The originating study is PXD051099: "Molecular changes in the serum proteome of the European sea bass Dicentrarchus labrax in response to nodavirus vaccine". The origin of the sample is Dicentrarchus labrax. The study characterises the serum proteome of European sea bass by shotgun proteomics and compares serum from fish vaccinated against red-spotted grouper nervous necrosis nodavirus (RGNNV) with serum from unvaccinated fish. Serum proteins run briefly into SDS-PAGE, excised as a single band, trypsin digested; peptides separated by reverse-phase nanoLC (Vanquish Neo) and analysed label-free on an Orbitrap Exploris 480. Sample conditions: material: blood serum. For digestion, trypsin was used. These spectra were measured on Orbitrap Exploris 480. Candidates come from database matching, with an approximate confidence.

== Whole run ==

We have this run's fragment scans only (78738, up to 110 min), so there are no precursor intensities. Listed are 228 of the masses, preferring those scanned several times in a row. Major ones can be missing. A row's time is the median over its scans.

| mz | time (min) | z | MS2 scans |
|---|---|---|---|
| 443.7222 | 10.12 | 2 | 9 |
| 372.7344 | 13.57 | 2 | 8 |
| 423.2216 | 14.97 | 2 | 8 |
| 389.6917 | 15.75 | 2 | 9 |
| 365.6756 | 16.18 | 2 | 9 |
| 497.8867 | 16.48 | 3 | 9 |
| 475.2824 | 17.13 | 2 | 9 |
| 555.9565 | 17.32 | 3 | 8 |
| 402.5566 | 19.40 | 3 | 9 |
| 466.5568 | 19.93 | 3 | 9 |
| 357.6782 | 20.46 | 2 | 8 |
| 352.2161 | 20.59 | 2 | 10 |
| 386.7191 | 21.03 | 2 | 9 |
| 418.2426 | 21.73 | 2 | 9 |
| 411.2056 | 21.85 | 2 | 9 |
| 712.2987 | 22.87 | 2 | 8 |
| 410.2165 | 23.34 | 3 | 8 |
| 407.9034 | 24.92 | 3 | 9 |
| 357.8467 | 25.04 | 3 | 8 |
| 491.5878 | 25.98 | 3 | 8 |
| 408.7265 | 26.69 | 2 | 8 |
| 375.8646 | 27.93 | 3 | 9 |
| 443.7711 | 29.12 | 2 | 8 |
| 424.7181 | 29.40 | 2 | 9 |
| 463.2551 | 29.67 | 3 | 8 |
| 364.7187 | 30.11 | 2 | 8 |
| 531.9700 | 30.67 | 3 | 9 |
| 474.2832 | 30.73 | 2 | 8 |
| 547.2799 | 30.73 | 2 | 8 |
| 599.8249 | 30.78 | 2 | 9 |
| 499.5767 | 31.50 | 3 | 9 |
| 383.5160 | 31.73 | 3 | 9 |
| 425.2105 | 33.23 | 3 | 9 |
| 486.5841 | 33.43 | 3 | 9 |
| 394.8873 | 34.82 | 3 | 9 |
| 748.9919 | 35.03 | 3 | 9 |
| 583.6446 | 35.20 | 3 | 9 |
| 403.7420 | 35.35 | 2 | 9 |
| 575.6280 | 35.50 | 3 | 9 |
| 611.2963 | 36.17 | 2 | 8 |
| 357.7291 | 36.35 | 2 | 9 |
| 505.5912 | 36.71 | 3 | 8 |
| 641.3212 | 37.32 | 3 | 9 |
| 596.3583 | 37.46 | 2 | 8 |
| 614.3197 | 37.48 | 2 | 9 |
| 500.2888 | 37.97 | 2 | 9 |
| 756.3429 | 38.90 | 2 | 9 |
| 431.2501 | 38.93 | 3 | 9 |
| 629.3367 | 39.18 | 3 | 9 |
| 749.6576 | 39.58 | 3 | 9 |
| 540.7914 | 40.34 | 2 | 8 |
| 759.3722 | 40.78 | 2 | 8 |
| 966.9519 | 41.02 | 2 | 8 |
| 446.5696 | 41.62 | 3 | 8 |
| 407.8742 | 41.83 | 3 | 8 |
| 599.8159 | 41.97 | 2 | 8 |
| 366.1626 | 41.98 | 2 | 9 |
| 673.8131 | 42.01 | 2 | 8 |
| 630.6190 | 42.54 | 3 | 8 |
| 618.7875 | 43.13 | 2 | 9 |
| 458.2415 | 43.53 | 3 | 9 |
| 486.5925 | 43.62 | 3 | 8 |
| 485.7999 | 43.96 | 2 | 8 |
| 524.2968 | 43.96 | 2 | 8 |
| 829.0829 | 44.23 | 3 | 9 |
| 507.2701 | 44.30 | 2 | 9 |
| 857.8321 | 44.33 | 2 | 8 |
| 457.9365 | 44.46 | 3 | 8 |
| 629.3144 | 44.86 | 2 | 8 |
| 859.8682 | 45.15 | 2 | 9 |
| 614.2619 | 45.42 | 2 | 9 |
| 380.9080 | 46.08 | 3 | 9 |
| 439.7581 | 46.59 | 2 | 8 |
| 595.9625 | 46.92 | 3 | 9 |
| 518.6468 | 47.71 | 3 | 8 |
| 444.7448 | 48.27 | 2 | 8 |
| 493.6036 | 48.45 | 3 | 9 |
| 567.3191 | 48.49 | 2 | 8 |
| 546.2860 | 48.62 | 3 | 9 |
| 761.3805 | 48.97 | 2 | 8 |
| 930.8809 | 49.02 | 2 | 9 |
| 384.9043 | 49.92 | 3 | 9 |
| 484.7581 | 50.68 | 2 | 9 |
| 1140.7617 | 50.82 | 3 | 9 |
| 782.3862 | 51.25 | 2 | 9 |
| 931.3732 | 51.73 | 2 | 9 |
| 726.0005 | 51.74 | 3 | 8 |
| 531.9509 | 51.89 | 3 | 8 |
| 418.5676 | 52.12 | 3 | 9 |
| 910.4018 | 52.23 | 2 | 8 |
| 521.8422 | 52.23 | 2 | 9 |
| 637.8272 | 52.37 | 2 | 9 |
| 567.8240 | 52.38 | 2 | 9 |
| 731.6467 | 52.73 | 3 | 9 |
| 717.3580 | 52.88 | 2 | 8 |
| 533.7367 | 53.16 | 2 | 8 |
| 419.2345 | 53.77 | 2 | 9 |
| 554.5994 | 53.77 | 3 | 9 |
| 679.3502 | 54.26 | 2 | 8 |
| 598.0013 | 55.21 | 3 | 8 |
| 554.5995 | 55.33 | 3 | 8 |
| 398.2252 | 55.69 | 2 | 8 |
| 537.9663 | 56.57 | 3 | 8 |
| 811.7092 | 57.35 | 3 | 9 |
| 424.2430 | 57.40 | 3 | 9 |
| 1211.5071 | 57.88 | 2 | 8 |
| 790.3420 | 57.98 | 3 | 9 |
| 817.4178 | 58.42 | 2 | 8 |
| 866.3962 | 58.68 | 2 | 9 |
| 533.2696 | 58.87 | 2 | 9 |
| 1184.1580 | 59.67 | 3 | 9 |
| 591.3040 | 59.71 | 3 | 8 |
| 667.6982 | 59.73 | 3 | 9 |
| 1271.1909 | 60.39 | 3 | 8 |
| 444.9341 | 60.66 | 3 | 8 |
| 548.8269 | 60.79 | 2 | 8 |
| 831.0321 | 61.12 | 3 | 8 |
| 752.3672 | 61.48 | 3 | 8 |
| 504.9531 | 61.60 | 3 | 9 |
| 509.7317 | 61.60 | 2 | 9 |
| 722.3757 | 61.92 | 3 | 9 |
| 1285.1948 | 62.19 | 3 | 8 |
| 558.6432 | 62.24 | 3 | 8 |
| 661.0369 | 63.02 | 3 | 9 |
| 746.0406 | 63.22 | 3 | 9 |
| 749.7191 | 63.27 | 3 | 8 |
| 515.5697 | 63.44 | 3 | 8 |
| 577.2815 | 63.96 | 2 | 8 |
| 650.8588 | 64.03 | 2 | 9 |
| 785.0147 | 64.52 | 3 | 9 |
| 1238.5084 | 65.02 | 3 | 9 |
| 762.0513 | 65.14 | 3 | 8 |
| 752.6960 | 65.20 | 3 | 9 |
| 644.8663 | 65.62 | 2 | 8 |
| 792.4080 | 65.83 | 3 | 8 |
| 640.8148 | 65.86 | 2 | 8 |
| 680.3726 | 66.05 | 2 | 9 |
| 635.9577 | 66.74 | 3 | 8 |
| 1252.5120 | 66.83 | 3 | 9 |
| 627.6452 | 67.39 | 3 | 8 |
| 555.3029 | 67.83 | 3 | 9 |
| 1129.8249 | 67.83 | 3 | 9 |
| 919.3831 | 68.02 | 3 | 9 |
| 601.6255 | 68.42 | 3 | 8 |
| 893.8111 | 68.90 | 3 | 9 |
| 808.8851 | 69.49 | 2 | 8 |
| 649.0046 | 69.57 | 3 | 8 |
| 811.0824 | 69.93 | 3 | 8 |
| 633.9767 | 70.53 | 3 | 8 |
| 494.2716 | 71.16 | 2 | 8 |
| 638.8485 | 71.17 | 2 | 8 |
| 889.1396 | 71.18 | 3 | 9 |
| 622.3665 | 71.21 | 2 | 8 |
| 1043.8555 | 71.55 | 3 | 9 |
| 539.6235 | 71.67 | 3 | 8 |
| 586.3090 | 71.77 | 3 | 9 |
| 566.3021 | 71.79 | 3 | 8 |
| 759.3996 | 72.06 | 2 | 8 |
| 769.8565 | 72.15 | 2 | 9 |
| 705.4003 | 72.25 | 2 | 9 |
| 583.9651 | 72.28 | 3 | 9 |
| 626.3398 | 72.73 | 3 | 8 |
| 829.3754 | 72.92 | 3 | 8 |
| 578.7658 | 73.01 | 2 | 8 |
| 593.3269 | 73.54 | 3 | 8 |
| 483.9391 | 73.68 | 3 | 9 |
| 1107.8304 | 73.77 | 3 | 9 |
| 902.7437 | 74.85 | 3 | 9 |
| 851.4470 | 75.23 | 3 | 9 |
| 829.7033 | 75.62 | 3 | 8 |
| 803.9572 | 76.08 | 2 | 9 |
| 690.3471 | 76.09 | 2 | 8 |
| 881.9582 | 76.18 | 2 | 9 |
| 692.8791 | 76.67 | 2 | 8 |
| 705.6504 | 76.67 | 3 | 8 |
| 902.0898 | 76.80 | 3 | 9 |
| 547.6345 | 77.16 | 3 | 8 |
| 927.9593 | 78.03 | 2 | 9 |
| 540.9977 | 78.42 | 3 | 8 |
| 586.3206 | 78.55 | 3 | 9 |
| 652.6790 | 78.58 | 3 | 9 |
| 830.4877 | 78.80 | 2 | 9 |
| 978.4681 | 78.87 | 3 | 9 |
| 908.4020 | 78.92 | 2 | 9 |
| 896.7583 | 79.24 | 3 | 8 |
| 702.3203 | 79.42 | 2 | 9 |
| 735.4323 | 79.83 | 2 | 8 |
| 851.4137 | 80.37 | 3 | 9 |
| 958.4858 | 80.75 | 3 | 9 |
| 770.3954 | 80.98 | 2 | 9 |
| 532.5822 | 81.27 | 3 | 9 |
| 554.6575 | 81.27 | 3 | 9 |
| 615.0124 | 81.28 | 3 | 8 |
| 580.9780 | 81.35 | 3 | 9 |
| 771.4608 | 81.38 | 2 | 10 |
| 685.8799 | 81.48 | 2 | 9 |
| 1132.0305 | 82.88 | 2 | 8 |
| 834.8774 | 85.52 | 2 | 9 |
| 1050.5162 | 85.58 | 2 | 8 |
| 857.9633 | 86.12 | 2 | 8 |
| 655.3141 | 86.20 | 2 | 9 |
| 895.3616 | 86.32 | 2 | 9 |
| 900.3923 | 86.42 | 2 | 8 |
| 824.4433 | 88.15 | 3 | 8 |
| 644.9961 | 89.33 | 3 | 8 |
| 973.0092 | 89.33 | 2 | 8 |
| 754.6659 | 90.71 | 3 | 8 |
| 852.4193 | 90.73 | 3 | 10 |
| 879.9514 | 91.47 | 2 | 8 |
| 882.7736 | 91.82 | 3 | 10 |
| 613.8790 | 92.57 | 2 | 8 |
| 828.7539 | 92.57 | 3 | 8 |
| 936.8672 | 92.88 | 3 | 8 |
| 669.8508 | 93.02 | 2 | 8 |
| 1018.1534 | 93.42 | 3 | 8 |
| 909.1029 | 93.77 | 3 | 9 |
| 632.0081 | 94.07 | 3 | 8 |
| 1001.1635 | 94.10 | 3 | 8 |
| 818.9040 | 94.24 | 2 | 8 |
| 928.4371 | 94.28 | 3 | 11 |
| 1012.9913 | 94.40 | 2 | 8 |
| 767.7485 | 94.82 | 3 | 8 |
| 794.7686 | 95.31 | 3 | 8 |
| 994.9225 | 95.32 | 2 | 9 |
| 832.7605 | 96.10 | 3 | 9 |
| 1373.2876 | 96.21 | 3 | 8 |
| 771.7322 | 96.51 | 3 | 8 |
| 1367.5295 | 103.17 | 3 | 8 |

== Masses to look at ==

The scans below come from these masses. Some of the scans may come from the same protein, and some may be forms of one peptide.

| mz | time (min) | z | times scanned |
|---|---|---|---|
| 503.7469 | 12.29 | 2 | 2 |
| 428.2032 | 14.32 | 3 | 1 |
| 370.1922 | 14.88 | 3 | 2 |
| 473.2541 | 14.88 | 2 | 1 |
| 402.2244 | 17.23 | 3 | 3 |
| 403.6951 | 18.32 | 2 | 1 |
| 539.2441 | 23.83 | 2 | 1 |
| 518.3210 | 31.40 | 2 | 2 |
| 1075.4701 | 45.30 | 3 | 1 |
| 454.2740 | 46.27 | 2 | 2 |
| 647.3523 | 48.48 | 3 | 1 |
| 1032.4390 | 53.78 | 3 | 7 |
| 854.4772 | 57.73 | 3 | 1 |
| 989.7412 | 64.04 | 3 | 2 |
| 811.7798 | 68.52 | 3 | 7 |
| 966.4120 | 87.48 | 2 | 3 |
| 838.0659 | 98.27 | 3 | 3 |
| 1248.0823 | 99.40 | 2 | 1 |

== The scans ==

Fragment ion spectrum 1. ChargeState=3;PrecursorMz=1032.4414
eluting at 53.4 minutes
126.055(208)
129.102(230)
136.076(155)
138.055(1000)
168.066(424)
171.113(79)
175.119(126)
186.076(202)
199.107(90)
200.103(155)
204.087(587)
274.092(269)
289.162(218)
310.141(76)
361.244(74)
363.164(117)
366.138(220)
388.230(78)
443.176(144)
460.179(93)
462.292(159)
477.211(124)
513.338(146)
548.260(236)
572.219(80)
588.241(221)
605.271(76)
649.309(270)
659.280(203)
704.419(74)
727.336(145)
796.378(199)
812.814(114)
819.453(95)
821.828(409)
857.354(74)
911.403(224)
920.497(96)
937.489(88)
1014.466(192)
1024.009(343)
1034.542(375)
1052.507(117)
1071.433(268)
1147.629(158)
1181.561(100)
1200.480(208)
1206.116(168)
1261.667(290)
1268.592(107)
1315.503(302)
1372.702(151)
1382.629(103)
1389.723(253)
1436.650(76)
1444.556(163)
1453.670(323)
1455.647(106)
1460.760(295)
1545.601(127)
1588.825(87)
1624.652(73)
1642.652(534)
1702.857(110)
Proposed peptide: KVATITC(cam)YDESNAPTEDEC(cam)DFTC(cam)VNR 0.99
Source protein: trypsin (cfi, A0A8C4H1E1)
Peaks accounted for: y13 (1642.652), y13^2+ (821.828), b13 (1453.670), y10 (1315.503), y5 (649.309), y8 (1071.433), y4 (548.260), y7 (911.403), y2 (289.162), y9 (1200.480), y6 (796.378), y11 (1444.556), immonium Y (136.076), b5 (513.338), b13^2+ (727.336), internal-PTED (443.176), y12 (1545.601), y1 (175.119), b9 (1052.507), y13-18^2+ (812.814), b11 (1268.592), b12 (1382.629), b10 (1181.561), b8 (937.489), internal-PTEDE (572.219), y3 (388.230), b13-17 (1436.650), y14^2+ (857.354), y13-18 (1624.652)
Probable co-eluting peptide: QAYNQAQNINTDEITTLK [z=2] - b2 (200.103), y3 (361.244), b3 (363.164), y4 (462.292), b4 (477.211), b5 (605.271), y6 (704.419), y7 (819.453), y8 (920.497), y9 (1034.542), y10 (1147.629), y11 (1261.667), y12 (1389.723), y13 (1460.760), y14 (1588.825), y15 (1702.857)

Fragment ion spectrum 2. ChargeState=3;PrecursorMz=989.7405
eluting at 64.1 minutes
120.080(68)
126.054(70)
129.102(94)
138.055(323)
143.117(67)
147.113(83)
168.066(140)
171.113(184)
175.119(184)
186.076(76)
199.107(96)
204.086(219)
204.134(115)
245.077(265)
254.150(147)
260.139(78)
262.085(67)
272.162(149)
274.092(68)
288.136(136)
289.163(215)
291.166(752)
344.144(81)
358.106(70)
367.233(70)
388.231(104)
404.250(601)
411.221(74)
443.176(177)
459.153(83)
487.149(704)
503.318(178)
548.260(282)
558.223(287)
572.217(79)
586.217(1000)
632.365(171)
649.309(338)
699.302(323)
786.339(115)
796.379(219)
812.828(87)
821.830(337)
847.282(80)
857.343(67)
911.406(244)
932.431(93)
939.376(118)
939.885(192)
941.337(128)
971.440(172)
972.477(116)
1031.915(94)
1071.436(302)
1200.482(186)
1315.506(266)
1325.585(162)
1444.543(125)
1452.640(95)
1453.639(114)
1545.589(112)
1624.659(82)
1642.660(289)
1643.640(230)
Compared with scan 1, the neutral mass is about 128.10 Da lighter. Recurring here: that scan's y8, y9, y10, y11, y12, y13, y13^2+ and y14^2+. Moved by the same mass: scan 1's b13 to 1325.585 (b12 here).
Proposed peptide: VATITC(cam)YDESNAPTEDEC(cam)DFTC(cam)VNR 0.99
Source protein: trypsin (cfi, A0A8C4H1E1)
Peaks accounted for: y5 (649.309), y13^2+ (821.830), y8 (1071.436), y13 (1642.660), y4 (548.260), y10 (1315.506), y7 (911.406), y6 (796.379), y2 (289.163), y9 (1200.482), y1 (175.119), b2 (171.113), internal-PTED (443.176), b12 (1325.585), b3 (272.162), b3-18 (254.150), y11 (1444.543), y12 (1545.589), y3 (388.231), y13-18^2+ (812.828), y13-18 (1624.659), internal-PTEDE (572.217), b4-18 (367.233), immonium F (120.080), y14^2+ (857.343), a2 (143.117)

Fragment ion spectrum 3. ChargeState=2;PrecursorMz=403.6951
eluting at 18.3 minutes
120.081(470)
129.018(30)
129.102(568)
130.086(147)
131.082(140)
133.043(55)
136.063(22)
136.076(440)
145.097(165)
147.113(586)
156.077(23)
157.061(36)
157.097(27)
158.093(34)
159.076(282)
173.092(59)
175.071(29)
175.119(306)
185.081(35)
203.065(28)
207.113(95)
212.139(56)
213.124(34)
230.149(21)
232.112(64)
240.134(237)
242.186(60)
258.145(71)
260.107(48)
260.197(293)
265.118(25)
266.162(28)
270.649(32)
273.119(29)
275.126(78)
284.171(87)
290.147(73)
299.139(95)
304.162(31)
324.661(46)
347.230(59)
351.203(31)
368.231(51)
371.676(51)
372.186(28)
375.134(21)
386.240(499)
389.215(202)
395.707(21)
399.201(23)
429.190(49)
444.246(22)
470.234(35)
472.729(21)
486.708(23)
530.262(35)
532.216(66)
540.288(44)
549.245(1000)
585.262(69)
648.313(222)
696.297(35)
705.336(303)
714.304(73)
Proposed peptide: TGVC(cam)VDR 0.99
Source protein: trypsin (cfi, A0A8C4H1E1)
Peaks accounted for: y4 (549.245), y1 (175.119), y6 (705.336), b2 (159.076), b3-18 (240.134), y5 (648.313), y3 (389.215), a2 (131.082), y4^2+ (275.126), y2 (290.147), b3 (258.145), y4-17 (532.216), immonium C(cam) (133.043), y5^2+ (324.661), y1-17 (158.093), y2-17 (273.119), y3-17 (372.186), internal-C(cam)VD (375.134), a3 (230.149)

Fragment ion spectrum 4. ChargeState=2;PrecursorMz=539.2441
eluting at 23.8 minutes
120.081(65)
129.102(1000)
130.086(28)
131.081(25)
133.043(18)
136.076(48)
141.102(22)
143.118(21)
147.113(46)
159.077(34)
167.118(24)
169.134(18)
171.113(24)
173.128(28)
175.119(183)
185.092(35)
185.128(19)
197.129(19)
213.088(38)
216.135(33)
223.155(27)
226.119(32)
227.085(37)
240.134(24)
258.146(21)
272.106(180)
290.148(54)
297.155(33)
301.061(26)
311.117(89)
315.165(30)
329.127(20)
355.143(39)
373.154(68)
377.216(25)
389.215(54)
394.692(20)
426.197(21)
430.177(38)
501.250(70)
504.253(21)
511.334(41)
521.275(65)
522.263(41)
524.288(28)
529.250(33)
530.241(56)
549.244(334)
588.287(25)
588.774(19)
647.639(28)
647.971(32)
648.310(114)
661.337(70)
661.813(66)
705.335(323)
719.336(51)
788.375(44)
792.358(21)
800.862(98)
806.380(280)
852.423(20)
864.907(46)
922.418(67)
Against scan 3, this peptide measures about 271.10 Da heavier. Shared peaks include scan 3's y1, y2, y3, y4, y5 and y6. Shifted by that mass: that scan's b2 to 430.177 (b4 here), b3 to 529.250 (b5 here).
Proposed peptide: C(pyrocam)KTGVC(cam)VDR 0.75; alternatively something else 0.25
Source protein: trypsin (cfi, A0A8C4H1E1), if the peptide is right
Peaks accounted for: y4 (549.244), y6 (705.335), y7 (806.380), y1 (175.119), b2 (272.106), y5 (648.310), a5 (501.250), b3 (373.154), precursor-18^2+ (530.241), y3 (389.215), y2 (290.148), y7-18 (788.375), b3-18 (355.143), b4 (430.177), b5 (529.250), internal-TGV-18 (240.134), internal-TGV (258.146), y7-18^2+ (394.692), immonium C(cam) (133.043)

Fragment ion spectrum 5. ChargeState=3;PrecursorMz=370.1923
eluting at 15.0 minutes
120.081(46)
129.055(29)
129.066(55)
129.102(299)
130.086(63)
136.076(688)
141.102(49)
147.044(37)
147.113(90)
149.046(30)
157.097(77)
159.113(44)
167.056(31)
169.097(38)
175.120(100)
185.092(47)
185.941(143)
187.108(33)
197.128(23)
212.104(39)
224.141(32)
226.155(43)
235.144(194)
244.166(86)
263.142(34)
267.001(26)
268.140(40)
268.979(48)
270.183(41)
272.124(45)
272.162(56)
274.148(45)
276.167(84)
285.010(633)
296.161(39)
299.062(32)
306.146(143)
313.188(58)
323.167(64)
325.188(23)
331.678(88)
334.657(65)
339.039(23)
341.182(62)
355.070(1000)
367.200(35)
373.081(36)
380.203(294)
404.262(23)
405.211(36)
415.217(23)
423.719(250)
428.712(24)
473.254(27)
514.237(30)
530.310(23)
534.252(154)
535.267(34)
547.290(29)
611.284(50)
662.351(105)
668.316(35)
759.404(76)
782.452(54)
Proposed peptide: YVSPKEETR 0.99
Source protein: trypsin (cfi, A0A8C4H1E1)
Peaks accounted for: immonium Y (136.076), y6^2+ (380.203), y7^2+ (423.719), a2 (235.144), y4 (534.252), y5 (662.351), y1 (175.120), y5^2+ (331.678), y2 (276.167), y6 (759.404), y5-17^2+ (323.167), internal-SPK (313.188), y3 (405.211), b2 (263.142), y8^2+ (473.254)

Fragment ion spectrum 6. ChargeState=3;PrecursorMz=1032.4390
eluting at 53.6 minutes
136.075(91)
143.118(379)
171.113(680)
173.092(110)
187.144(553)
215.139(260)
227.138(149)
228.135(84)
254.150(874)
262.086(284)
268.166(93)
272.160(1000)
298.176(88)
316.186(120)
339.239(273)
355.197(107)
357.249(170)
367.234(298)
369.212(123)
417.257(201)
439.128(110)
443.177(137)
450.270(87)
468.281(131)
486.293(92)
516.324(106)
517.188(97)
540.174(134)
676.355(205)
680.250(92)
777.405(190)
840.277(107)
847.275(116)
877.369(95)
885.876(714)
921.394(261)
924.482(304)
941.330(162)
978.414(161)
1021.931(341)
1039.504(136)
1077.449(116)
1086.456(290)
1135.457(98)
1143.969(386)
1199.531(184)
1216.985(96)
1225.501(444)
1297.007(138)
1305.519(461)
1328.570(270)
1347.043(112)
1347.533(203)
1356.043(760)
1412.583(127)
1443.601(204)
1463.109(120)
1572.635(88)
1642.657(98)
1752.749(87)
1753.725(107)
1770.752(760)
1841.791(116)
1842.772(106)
Against scan 2, the neutral mass is about 128.10 Da heavier. Recurring here: scan 2's b2 and b3. Moved by the same mass: scan 2's y2 to 417.257 (y3 here), y3 to 516.324 (y4 here), y4 to 676.355 (y5 here), y5 to 777.405 (y6 here), y6 to 924.482 (y7 here).
Proposed peptide: VATITC(cam)YDESNAPTEDEC(cam)DFTC(cam)VNRK 0.99
Source protein: trypsin (cfi, A0A8C4H1E1)
Peaks accounted for: b3 (272.160), b3-18 (254.150), y22^2+ (1356.043), y14 (1770.752), y14^2+ (885.876), b2 (171.113), internal-TI-28 (187.144), y21^2+ (1305.519), y20^2+ (1225.501), y19^2+ (1143.969), a2 (143.118), y17^2+ (1021.931), y7 (924.482), b4-18 (367.234), y18^2+ (1086.456), internal-TC(cam) (262.086), y10 (1328.570), y15^2+ (921.394), internal-TI (215.139), y5 (676.355), y11 (1443.601), y22-17^2+ (1347.533), y3 (417.257), y6 (777.405), y9 (1199.531), y16^2+ (978.414), y21-17^2+ (1297.007), internal-PTED (443.177), y8 (1039.504), internal-TC(cam)YD (540.174), b5-18 (468.281), y23^2+ (1412.583), y24^2+ (1463.109), internal-TIT (316.186), y15 (1841.791), y18-18^2+ (1077.449), y22-18^2+ (1347.043), internal-C(cam)YD (439.128), internal-AT (173.092), y14-17 (1753.725), y4 (516.324), y19-17^2+ (1135.457), y20-17^2+ (1216.985), y14-17^2+ (877.369), b5 (486.293), immonium Y (136.075), internal-TIT-18 (298.176), y12 (1572.635), y14-18 (1752.749)

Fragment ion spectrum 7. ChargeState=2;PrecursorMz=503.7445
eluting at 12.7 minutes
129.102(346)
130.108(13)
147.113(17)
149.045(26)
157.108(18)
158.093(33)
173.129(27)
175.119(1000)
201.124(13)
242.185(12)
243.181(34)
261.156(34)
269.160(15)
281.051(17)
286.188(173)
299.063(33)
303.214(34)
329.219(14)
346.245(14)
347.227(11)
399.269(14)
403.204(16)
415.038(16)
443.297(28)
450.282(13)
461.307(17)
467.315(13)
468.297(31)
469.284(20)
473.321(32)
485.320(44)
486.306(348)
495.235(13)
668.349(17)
Proposed peptide: SNHQEHVR 0.90
Source protein: trypsin (cfi, A0A8C4H1E1)
Peaks accounted for: y1 (175.119), y1-17 (158.093), y1-18 (157.108), y5 (668.349), y6^2+ (403.204), precursor-17^2+ (495.235)

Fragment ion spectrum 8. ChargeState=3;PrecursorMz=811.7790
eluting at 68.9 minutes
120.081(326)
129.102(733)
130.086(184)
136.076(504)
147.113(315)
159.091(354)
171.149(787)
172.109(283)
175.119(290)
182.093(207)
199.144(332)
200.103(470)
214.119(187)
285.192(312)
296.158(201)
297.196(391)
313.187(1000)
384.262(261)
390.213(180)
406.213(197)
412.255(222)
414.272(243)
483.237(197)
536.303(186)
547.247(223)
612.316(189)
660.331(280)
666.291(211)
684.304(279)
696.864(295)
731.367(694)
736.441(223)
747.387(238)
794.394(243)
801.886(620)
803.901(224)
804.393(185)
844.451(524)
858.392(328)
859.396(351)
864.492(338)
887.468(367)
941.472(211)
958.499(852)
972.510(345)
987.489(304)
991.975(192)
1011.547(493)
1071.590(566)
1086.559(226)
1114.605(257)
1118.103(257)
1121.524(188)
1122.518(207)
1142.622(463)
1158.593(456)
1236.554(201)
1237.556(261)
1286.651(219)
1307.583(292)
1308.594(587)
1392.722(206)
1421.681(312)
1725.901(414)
Proposed peptide: VVGGVPAKPTQIQWQIALEENR 0.99
Source protein: trypsin (cfi, A0A8C4H1E1)
Peaks accounted for: b4 (313.187), a2 (171.149), y6 (731.367), y7 (844.451), y17^2+ (1011.547), y9 (1158.593), y14 (1725.901), immonium W (159.091), y8 (972.510), b2 (199.144), a4 (285.192), y1 (175.119), y5 (660.331), a5 (384.262), y20^2+ (1118.103), y4 (547.247), b5 (412.255), y10 (1286.651), internal-VGG (214.119)

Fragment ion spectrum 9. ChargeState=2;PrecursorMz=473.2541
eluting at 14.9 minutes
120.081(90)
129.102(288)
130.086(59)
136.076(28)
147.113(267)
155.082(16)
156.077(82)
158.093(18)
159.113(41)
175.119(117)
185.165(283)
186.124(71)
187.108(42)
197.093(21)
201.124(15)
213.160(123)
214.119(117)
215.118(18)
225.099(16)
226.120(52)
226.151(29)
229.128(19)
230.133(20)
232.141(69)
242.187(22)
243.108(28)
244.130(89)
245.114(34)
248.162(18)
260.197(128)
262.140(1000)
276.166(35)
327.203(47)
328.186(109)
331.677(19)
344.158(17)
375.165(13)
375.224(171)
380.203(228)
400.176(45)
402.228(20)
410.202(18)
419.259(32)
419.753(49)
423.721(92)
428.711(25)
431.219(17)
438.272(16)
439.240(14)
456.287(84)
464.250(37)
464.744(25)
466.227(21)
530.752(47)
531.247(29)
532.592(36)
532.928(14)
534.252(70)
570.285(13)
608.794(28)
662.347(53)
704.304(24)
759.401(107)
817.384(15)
Against scan 5, this peptide measures about 163.06 Da lighter. Shared peaks include that scan's y1, y2, y4, y5, y5^2+, y6, y6^2+ and y7^2+.
Proposed peptide: VSPKEETR 0.99
Source protein: trypsin (cfi, A0A8C4H1E1)
Peaks accounted for: y6^2+ (380.203), y1 (175.119), y6 (759.401), y7^2+ (423.721), y4 (534.252), y5 (662.347), b2 (187.108), a2 (159.113), precursor-18^2+ (464.250), y2 (276.166), precursor-17^2+ (464.744), y5^2+ (331.677), y1-17 (158.093)

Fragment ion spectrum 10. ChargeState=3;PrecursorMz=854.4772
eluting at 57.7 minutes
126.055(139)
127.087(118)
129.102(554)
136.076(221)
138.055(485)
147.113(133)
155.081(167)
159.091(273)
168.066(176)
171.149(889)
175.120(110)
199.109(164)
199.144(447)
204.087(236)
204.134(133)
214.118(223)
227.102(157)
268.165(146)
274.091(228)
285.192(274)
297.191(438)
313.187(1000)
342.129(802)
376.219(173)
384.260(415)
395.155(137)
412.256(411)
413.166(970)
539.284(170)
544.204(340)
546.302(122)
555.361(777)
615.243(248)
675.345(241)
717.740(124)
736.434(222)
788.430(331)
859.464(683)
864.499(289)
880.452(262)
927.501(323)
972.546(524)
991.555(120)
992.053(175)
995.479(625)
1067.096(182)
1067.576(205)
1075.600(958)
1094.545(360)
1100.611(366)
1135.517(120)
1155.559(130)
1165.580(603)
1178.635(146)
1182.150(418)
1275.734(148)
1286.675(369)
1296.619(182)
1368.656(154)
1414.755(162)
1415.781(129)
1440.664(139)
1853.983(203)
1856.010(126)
Against scan 8, this peptide measures about 128.09 Da heavier. The peaks in common include that scan's b2, b4 and b5. Shifted by that mass: scan 8's y4 to 675.345 (y5 here), y5 to 788.430 (y6 here), y6 to 859.464 (y7 here), y7 to 972.546 (y8 here), y8 to 1100.611 (y9 here).
Proposed peptide: VVGGVPAKPTQIQWQIALEENRK 0.99
Source protein: trypsin (cfi, A0A8C4H1E1)
Peaks accounted for: b4 (313.187), y18^2+ (1075.600), a2 (171.149), y7 (859.464), y1-18 (129.102), y8 (972.546), b2 (199.144), internal-PAK (297.191), y21^2+ (1182.150), a5 (384.260), b5 (412.256), y10 (1286.675), y9 (1100.611), y6 (788.430), y15^2+ (927.501), a4 (285.192), immonium W (159.091), y5 (675.345), internal-VGG (214.118), y15 (1853.983), y18-17^2+ (1067.096), y16^2+ isotope (992.053), internal-PT (199.109), y11 (1414.755), b13 (1275.734), internal-VPA (268.165), y1 (147.113), y4 (546.302), y16^2+ (991.555)

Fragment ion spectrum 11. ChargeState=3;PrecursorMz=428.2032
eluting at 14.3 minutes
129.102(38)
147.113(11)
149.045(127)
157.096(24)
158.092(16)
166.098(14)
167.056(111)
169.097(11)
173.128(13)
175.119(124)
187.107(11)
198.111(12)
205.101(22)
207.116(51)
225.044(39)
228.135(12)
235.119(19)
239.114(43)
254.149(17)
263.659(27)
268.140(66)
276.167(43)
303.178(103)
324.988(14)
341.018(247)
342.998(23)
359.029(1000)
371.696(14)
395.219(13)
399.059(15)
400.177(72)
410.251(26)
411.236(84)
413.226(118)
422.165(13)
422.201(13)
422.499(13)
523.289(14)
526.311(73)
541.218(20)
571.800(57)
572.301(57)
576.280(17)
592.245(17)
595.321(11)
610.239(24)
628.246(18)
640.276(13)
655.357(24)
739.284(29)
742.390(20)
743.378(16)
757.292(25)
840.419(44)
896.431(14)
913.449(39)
Proposed peptide: HTMGNSEIHTR 0.99
Source protein: trypsin (cfi, A0A8C4H1E1)
Peaks accounted for: y1 (175.119), y3 (413.226), y4 (526.311), y3^2+ (207.116), y2 (276.167), b2 (239.114), y8 (913.449), b7-18 (739.284), y4^2+ (263.659), b7 (757.292), b6-18 (610.239), y5 (655.357), b5 (541.218), y6 (742.390), b6 (628.246), y1-17 (158.092), y8-17 (896.431), y6^2+ (371.696), y3-18 (395.219), precursor-18^3+ (422.201), y3-18^2+ (198.111)

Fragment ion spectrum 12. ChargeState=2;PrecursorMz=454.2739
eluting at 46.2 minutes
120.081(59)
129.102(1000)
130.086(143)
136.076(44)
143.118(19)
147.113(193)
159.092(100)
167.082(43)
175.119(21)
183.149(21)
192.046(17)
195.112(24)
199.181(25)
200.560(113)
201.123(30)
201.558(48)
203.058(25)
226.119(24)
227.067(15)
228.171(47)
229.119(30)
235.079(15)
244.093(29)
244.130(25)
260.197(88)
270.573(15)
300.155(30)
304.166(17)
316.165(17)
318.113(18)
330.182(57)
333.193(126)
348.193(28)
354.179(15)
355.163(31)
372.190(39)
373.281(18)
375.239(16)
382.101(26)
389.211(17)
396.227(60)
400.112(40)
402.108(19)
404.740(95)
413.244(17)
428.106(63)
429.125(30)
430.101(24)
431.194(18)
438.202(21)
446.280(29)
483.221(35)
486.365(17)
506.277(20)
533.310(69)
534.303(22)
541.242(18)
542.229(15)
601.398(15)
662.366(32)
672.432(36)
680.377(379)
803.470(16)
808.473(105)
Proposed peptide: VKFSLWK 0.99
Source protein: trypsin (cfi, A0A8C4H1E1)
Peaks accounted for: y1-18 (129.102), y5 (680.377), y1 (147.113), y1-17 (130.086), y2 (333.193), y6 (808.473), immonium W (159.092), y6^2+ (404.740), y4 (533.310), y6-17^2+ (396.227), immonium F (120.081), internal-FSL-18 (330.182), b2 (228.171), y5-18 (662.366), y3 (446.280), internal-FSL (348.193), y2-17 (316.165), b3 (375.239)

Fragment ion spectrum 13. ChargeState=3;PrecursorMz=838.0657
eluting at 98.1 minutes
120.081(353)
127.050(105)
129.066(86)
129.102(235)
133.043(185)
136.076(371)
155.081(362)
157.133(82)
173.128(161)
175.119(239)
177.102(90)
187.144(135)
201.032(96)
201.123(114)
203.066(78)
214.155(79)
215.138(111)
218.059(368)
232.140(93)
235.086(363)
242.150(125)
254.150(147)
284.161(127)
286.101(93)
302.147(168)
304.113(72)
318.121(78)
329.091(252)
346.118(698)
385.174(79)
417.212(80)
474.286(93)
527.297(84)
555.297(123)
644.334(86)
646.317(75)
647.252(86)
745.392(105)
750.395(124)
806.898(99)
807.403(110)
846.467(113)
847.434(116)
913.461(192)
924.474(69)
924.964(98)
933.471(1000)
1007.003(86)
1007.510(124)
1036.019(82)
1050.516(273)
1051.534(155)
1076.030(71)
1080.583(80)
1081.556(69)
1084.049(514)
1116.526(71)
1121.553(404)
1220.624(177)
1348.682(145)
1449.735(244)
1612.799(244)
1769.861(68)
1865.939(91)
Proposed peptide: C(cam)GQPGFPGVYTQVAHYFEWIR 0.99
Source protein: trypsin (cfi, A0A8C4H1E1)
Peaks accounted for: y15^2+ (933.471), b3 (346.118), y18^2+ (1084.049), y8 (1121.553), immonium Y (136.076), b2 (218.059), internal-PG (155.081), immonium F (120.081), y7 (1050.516), b3-17 (329.091), y12 (1612.799), y11 (1449.735), y1 (175.119), y6 (913.461), a1 (133.043), y9 (1220.624), internal-PGV (254.150), y10 (1348.682), y5 (750.395), y16^2+ isotope (1007.510), internal-PGFPGV (555.297), y13-18^2+ (847.434), y12^2+ isotope (807.403), y12^2+ (806.898), y15-17^2+ (924.964), y3 (474.286), y15 (1865.939), y16^2+ (1007.003), b6 (647.252), internal-PGVY (417.212), a3 (318.121), internal-PGVYTQ (646.317), y15-18^2+ (924.474)

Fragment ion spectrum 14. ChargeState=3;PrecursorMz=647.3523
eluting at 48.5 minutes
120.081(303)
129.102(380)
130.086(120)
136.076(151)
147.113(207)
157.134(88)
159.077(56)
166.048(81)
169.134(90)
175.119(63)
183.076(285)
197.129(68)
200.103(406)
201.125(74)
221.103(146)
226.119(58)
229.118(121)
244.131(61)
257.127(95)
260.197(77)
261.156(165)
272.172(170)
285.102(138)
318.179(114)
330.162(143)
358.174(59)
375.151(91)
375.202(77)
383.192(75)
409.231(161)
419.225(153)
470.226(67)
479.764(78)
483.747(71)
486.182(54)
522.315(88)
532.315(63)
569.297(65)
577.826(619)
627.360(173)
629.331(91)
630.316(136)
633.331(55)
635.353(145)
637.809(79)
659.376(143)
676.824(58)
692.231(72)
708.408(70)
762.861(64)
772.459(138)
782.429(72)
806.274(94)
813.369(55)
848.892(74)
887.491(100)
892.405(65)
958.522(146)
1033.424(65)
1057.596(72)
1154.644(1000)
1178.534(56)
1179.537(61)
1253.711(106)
Proposed peptide: AQGTTDIVPVADIHIHPR 0.99
Source protein: trypsin (cfi, A0A8C4H1E1)
Peaks accounted for: y10 (1154.644), y10^2+ (577.826), b2 (200.103), b2-17 (183.076), y11^2+ (627.360), y2 (272.172), y3 (409.231), y8 (958.522), y5 (659.376), y6 (772.459), internal-DI (229.118), y11 (1253.711), y7 (887.491), b3 (257.127), internal-GTTD (375.151), internal-VP-28 (169.134), y4 (522.315), y8^2+ (479.764), internal-PVAD (383.192), internal-DI-28 (201.125), y9 (1057.596), internal-VP (197.129), y1 (175.119), b4 (358.174), internal-GT (159.077), internal-PVADIH (633.331)

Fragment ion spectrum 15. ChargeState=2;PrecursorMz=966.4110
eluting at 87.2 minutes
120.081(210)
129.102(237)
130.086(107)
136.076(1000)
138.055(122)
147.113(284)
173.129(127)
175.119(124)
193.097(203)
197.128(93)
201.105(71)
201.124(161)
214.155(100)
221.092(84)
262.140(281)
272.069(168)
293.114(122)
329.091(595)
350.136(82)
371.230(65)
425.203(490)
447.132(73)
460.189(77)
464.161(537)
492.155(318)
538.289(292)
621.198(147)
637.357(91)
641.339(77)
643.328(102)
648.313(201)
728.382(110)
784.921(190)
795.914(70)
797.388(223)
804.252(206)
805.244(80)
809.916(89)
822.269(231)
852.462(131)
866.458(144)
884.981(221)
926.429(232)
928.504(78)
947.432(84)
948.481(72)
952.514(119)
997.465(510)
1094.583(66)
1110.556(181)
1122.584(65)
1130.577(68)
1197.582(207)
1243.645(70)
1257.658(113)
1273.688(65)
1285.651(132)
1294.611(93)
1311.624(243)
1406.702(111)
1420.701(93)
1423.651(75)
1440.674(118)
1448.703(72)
Proposed peptide: C(cam)Q(-nh3)GYENSLAEC(cam)VIYDK 0.75; alternatively something else 0.25
Source protein: trypsin (cfi, A0A8C4H1E1), if the peptide is right
Peaks accounted for: immonium Y (136.076), b3 (329.091), a4 (464.161), y8 (997.465), y3 (425.203), b4 (492.155), y4 (538.289), y1 (147.113), y2 (262.140), y11 (1311.624), y1-18 (129.102), y7 (926.429), b7 (822.269), y6 (797.388), y10 (1197.582), internal-GY-28 (193.097), y9 (1110.556), b2 (272.069), internal-SL (201.124), b5 (621.198), internal-SL-28 (173.129), internal-YE (293.114), y12 (1440.674), y1-17 (130.086), y5 (637.357), internal-GY (221.092), internal-GYE (350.136), b7-17 (805.244), internal-AEC(cam)V (460.189), y12-17 (1423.651)

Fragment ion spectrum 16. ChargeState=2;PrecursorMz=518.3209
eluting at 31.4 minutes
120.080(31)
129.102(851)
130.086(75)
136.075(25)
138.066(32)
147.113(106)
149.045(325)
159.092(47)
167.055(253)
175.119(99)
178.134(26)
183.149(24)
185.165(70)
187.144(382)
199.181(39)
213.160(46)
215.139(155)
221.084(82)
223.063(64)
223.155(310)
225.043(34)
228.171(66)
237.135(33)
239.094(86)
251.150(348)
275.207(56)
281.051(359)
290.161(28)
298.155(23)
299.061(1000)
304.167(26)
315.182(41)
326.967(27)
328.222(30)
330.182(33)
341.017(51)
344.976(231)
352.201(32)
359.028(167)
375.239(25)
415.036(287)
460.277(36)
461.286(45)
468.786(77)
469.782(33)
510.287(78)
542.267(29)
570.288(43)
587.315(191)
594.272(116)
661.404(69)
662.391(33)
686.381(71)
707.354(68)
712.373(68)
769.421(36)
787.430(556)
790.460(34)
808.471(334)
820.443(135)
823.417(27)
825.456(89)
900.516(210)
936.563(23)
Against scan 12, the neutral mass is about 128.09 Da heavier. Recurring here: scan 12's b2, b3 and y1. Moved by the same mass, divided by the ion's charge: that scan's y2 to 461.286 (y3 here), y4 to 661.404 (y5 here), y5 to 808.471 (y6 here), y6 to 936.563 (y7 here), y6^2+ to 468.786 (y7^2+ here).
Proposed peptide: VKFSLWKK 0.90
Source protein: trypsin (cfi, A0A8C4H1E1)
Peaks accounted for: y1-18 (129.102), y6 (808.471), y1 (147.113), y7^2+ (468.786), y1-17 (130.086), y5 (661.404), b2 (228.171), y2 (275.207), immonium W (159.092), y3 (461.286), y7-17^2+ (460.277), y6-18 (790.460), immonium F (120.080), b3 (375.239), y7 (936.563)
Probable co-eluting peptide: HLTVPVSER [z=2] - y1 (175.119), b2 (251.150), b3 (352.201), y5 (587.315), y6 (686.381), y7 (787.430), y8 (900.516)

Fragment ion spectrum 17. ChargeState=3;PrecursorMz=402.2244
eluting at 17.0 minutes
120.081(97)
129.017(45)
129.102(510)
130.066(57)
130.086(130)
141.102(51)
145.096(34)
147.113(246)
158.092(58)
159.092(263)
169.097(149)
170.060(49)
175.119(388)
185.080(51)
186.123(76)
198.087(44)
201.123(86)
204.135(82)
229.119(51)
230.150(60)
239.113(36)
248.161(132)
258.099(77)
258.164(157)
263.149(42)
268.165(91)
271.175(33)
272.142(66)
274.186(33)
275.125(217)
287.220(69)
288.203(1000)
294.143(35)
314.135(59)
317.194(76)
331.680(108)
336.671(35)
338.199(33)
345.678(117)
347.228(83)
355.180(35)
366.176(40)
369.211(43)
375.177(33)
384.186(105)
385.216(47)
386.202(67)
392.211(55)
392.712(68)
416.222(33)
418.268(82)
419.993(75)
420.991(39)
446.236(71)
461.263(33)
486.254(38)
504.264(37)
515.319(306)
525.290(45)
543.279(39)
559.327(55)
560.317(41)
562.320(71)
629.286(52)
Proposed peptide: HHTKWPAVTK 0.99
Source protein: trypsin (cfi, A0A8C4H1E1)
Peaks accounted for: y1-18 (129.102), y5 (515.319), immonium W (159.092), y1 (147.113), b2 (275.125), y5^2+ (258.164), y2 (248.161), y1-17 (130.086), b5^2+ (345.678), internal-PAV (268.165), y4-17^2+ (201.123), y3 (347.228), y4 (418.268), y2-18 (230.150), internal-PAVT (369.211), b4-18 (486.254), b4 (504.264), b5-18^2+ (336.671), internal-WPA (355.180)

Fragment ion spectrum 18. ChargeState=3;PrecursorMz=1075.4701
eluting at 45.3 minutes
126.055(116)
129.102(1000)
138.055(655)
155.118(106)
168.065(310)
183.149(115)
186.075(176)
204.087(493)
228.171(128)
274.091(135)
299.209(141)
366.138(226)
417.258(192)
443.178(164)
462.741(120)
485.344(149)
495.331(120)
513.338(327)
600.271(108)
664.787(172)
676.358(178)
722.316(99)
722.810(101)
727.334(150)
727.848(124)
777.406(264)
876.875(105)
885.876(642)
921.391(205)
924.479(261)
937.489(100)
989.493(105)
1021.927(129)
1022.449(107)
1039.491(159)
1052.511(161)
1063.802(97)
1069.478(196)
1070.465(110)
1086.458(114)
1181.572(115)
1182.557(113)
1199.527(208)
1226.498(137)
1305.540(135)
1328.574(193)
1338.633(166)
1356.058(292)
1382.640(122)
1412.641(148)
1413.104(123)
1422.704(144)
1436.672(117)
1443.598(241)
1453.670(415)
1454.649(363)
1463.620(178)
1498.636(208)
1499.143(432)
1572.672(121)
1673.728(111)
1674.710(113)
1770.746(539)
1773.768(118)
Proposed peptide: KVATITC(cam)YDESNAPTEDEC(cam)DFTC(cam)VNRK isolated at M+1 0.99
Source protein: trypsin (cfi, A0A8C4H1E1)
Peaks accounted for: y1-18 (129.102), y14^2+ (885.876), y14 (1770.746), y25^2+ isotope (1499.143), b13 (1453.670), b5 (513.338), y22^2+ (1356.058), y6 (777.406), y7 (924.479), y11 (1443.598), y9 (1199.527), y25^2+ (1498.636), y15^2+ (921.391), precursor-17^3+ (1069.478), y10 (1328.574), y3 (417.258), y5 (676.358), y10^2+ (664.787), internal-PTED (443.178), b9 (1052.511), y8 (1039.491), b13^2+ (727.334), a5 (485.344), b3 (299.209), y17^2+ (1021.927), b2 (228.171), b12 (1382.640), y12 (1572.672), b5-18 (495.331), y7^2+ (462.741), b10 (1181.572), y18^2+ (1086.458), y9^2+ (600.271), y14-18^2+ (876.875), b8 (937.489), y11^2+ (722.316)

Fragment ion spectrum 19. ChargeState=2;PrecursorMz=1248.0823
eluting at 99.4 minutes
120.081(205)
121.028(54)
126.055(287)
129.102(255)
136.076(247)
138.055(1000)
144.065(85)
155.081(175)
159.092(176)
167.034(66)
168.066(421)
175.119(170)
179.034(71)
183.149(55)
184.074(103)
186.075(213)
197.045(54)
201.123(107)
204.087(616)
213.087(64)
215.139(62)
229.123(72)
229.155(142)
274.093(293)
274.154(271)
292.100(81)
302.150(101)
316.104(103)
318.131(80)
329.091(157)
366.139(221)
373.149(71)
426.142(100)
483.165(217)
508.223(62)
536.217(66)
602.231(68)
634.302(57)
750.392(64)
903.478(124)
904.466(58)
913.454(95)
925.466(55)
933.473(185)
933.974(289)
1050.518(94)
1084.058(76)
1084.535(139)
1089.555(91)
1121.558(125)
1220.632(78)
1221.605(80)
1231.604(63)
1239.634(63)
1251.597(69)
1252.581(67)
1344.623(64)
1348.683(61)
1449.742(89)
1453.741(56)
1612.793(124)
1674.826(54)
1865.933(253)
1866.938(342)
Against scan 13, this peptide measures about 17.03 Da lighter. The peaks in common include that scan's y7, y8, y9, y10, y11, y12, y15 and y15^2+. Moved by the same mass: that scan's b3 to 329.091.
Proposed peptide: C(cam)GQ(-nh3)PGFPGVYTQVAHYFEWIR 0.75; alternatively something else 0.25
Source protein: trypsin (cfi, A0A8C4H1E1), if the peptide is right
Peaks accounted for: y15 isotope (1866.938), y15^2+ isotope (933.974), y15 (1865.933), immonium Y (136.076), b5 (483.165), immonium F (120.081), y15^2+ (933.473), immonium W (159.092), y1 (175.119), b3 (329.091), y8 (1121.558), y12 (1612.793), internal-PGF (302.150), b4 (426.142), y6 (913.454), y7 (1050.518), y11 (1449.742), y9 (1220.632), y5 (750.392), y10 (1348.683)

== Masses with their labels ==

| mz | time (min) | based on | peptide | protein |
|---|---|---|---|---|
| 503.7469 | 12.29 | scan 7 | SNHQEHVR | cfi |
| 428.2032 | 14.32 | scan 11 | HTMGNSEIHTR | cfi |
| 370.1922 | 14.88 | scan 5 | YVSPKEETR | cfi |
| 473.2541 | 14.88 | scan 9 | VSPKEETR | cfi |
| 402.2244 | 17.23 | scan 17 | HHTKWPAVTK | cfi |
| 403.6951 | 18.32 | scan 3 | TGVC(cam)VDR | cfi |
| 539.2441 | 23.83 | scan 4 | C(pyrocam)KTGVC(cam)VDR (uncertain) | cfi, if the peptide is right |
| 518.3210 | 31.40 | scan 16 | VKFSLWKK | cfi |
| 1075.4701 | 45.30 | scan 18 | KVATITC(cam)YDESNAPTEDEC(cam)DFTC(cam)VNRK isolated at M+1 | cfi |
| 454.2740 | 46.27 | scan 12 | VKFSLWK | cfi |
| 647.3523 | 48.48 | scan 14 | AQGTTDIVPVADIHIHPR | cfi |
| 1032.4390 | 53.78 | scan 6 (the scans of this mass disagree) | VATITC(cam)YDESNAPTEDEC(cam)DFTC(cam)VNRK | cfi |
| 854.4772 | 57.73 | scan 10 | VVGGVPAKPTQIQWQIALEENRK | cfi |
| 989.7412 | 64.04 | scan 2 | VATITC(cam)YDESNAPTEDEC(cam)DFTC(cam)VNR | cfi |
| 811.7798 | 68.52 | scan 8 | VVGGVPAKPTQIQWQIALEENR | cfi |
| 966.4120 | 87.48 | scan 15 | C(cam)Q(-nh3)GYENSLAEC(cam)VIYDK (uncertain) | cfi, if the peptide is right |
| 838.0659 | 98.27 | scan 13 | C(cam)GQPGFPGVYTQVAHYFEWIR | cfi |
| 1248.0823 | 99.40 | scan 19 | C(cam)GQ(-nh3)PGFPGVYTQVAHYFEWIR (uncertain) | cfi, if the peptide is right |

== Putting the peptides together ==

- Scans 1, 2, 3, 5, 6, 7, 8, 9, 10, 11, 12, 13, 14, 16, 17 and 18: 16 peptides of trypsin (cfi, A0A8C4H1E1). These scans cover residues 249-275, 310-316, 336-354, 364-372, 409-431, 460-467, 470-487 and 618-648 of its 651 residues. Scans 4, 15 and 19 may belong here too.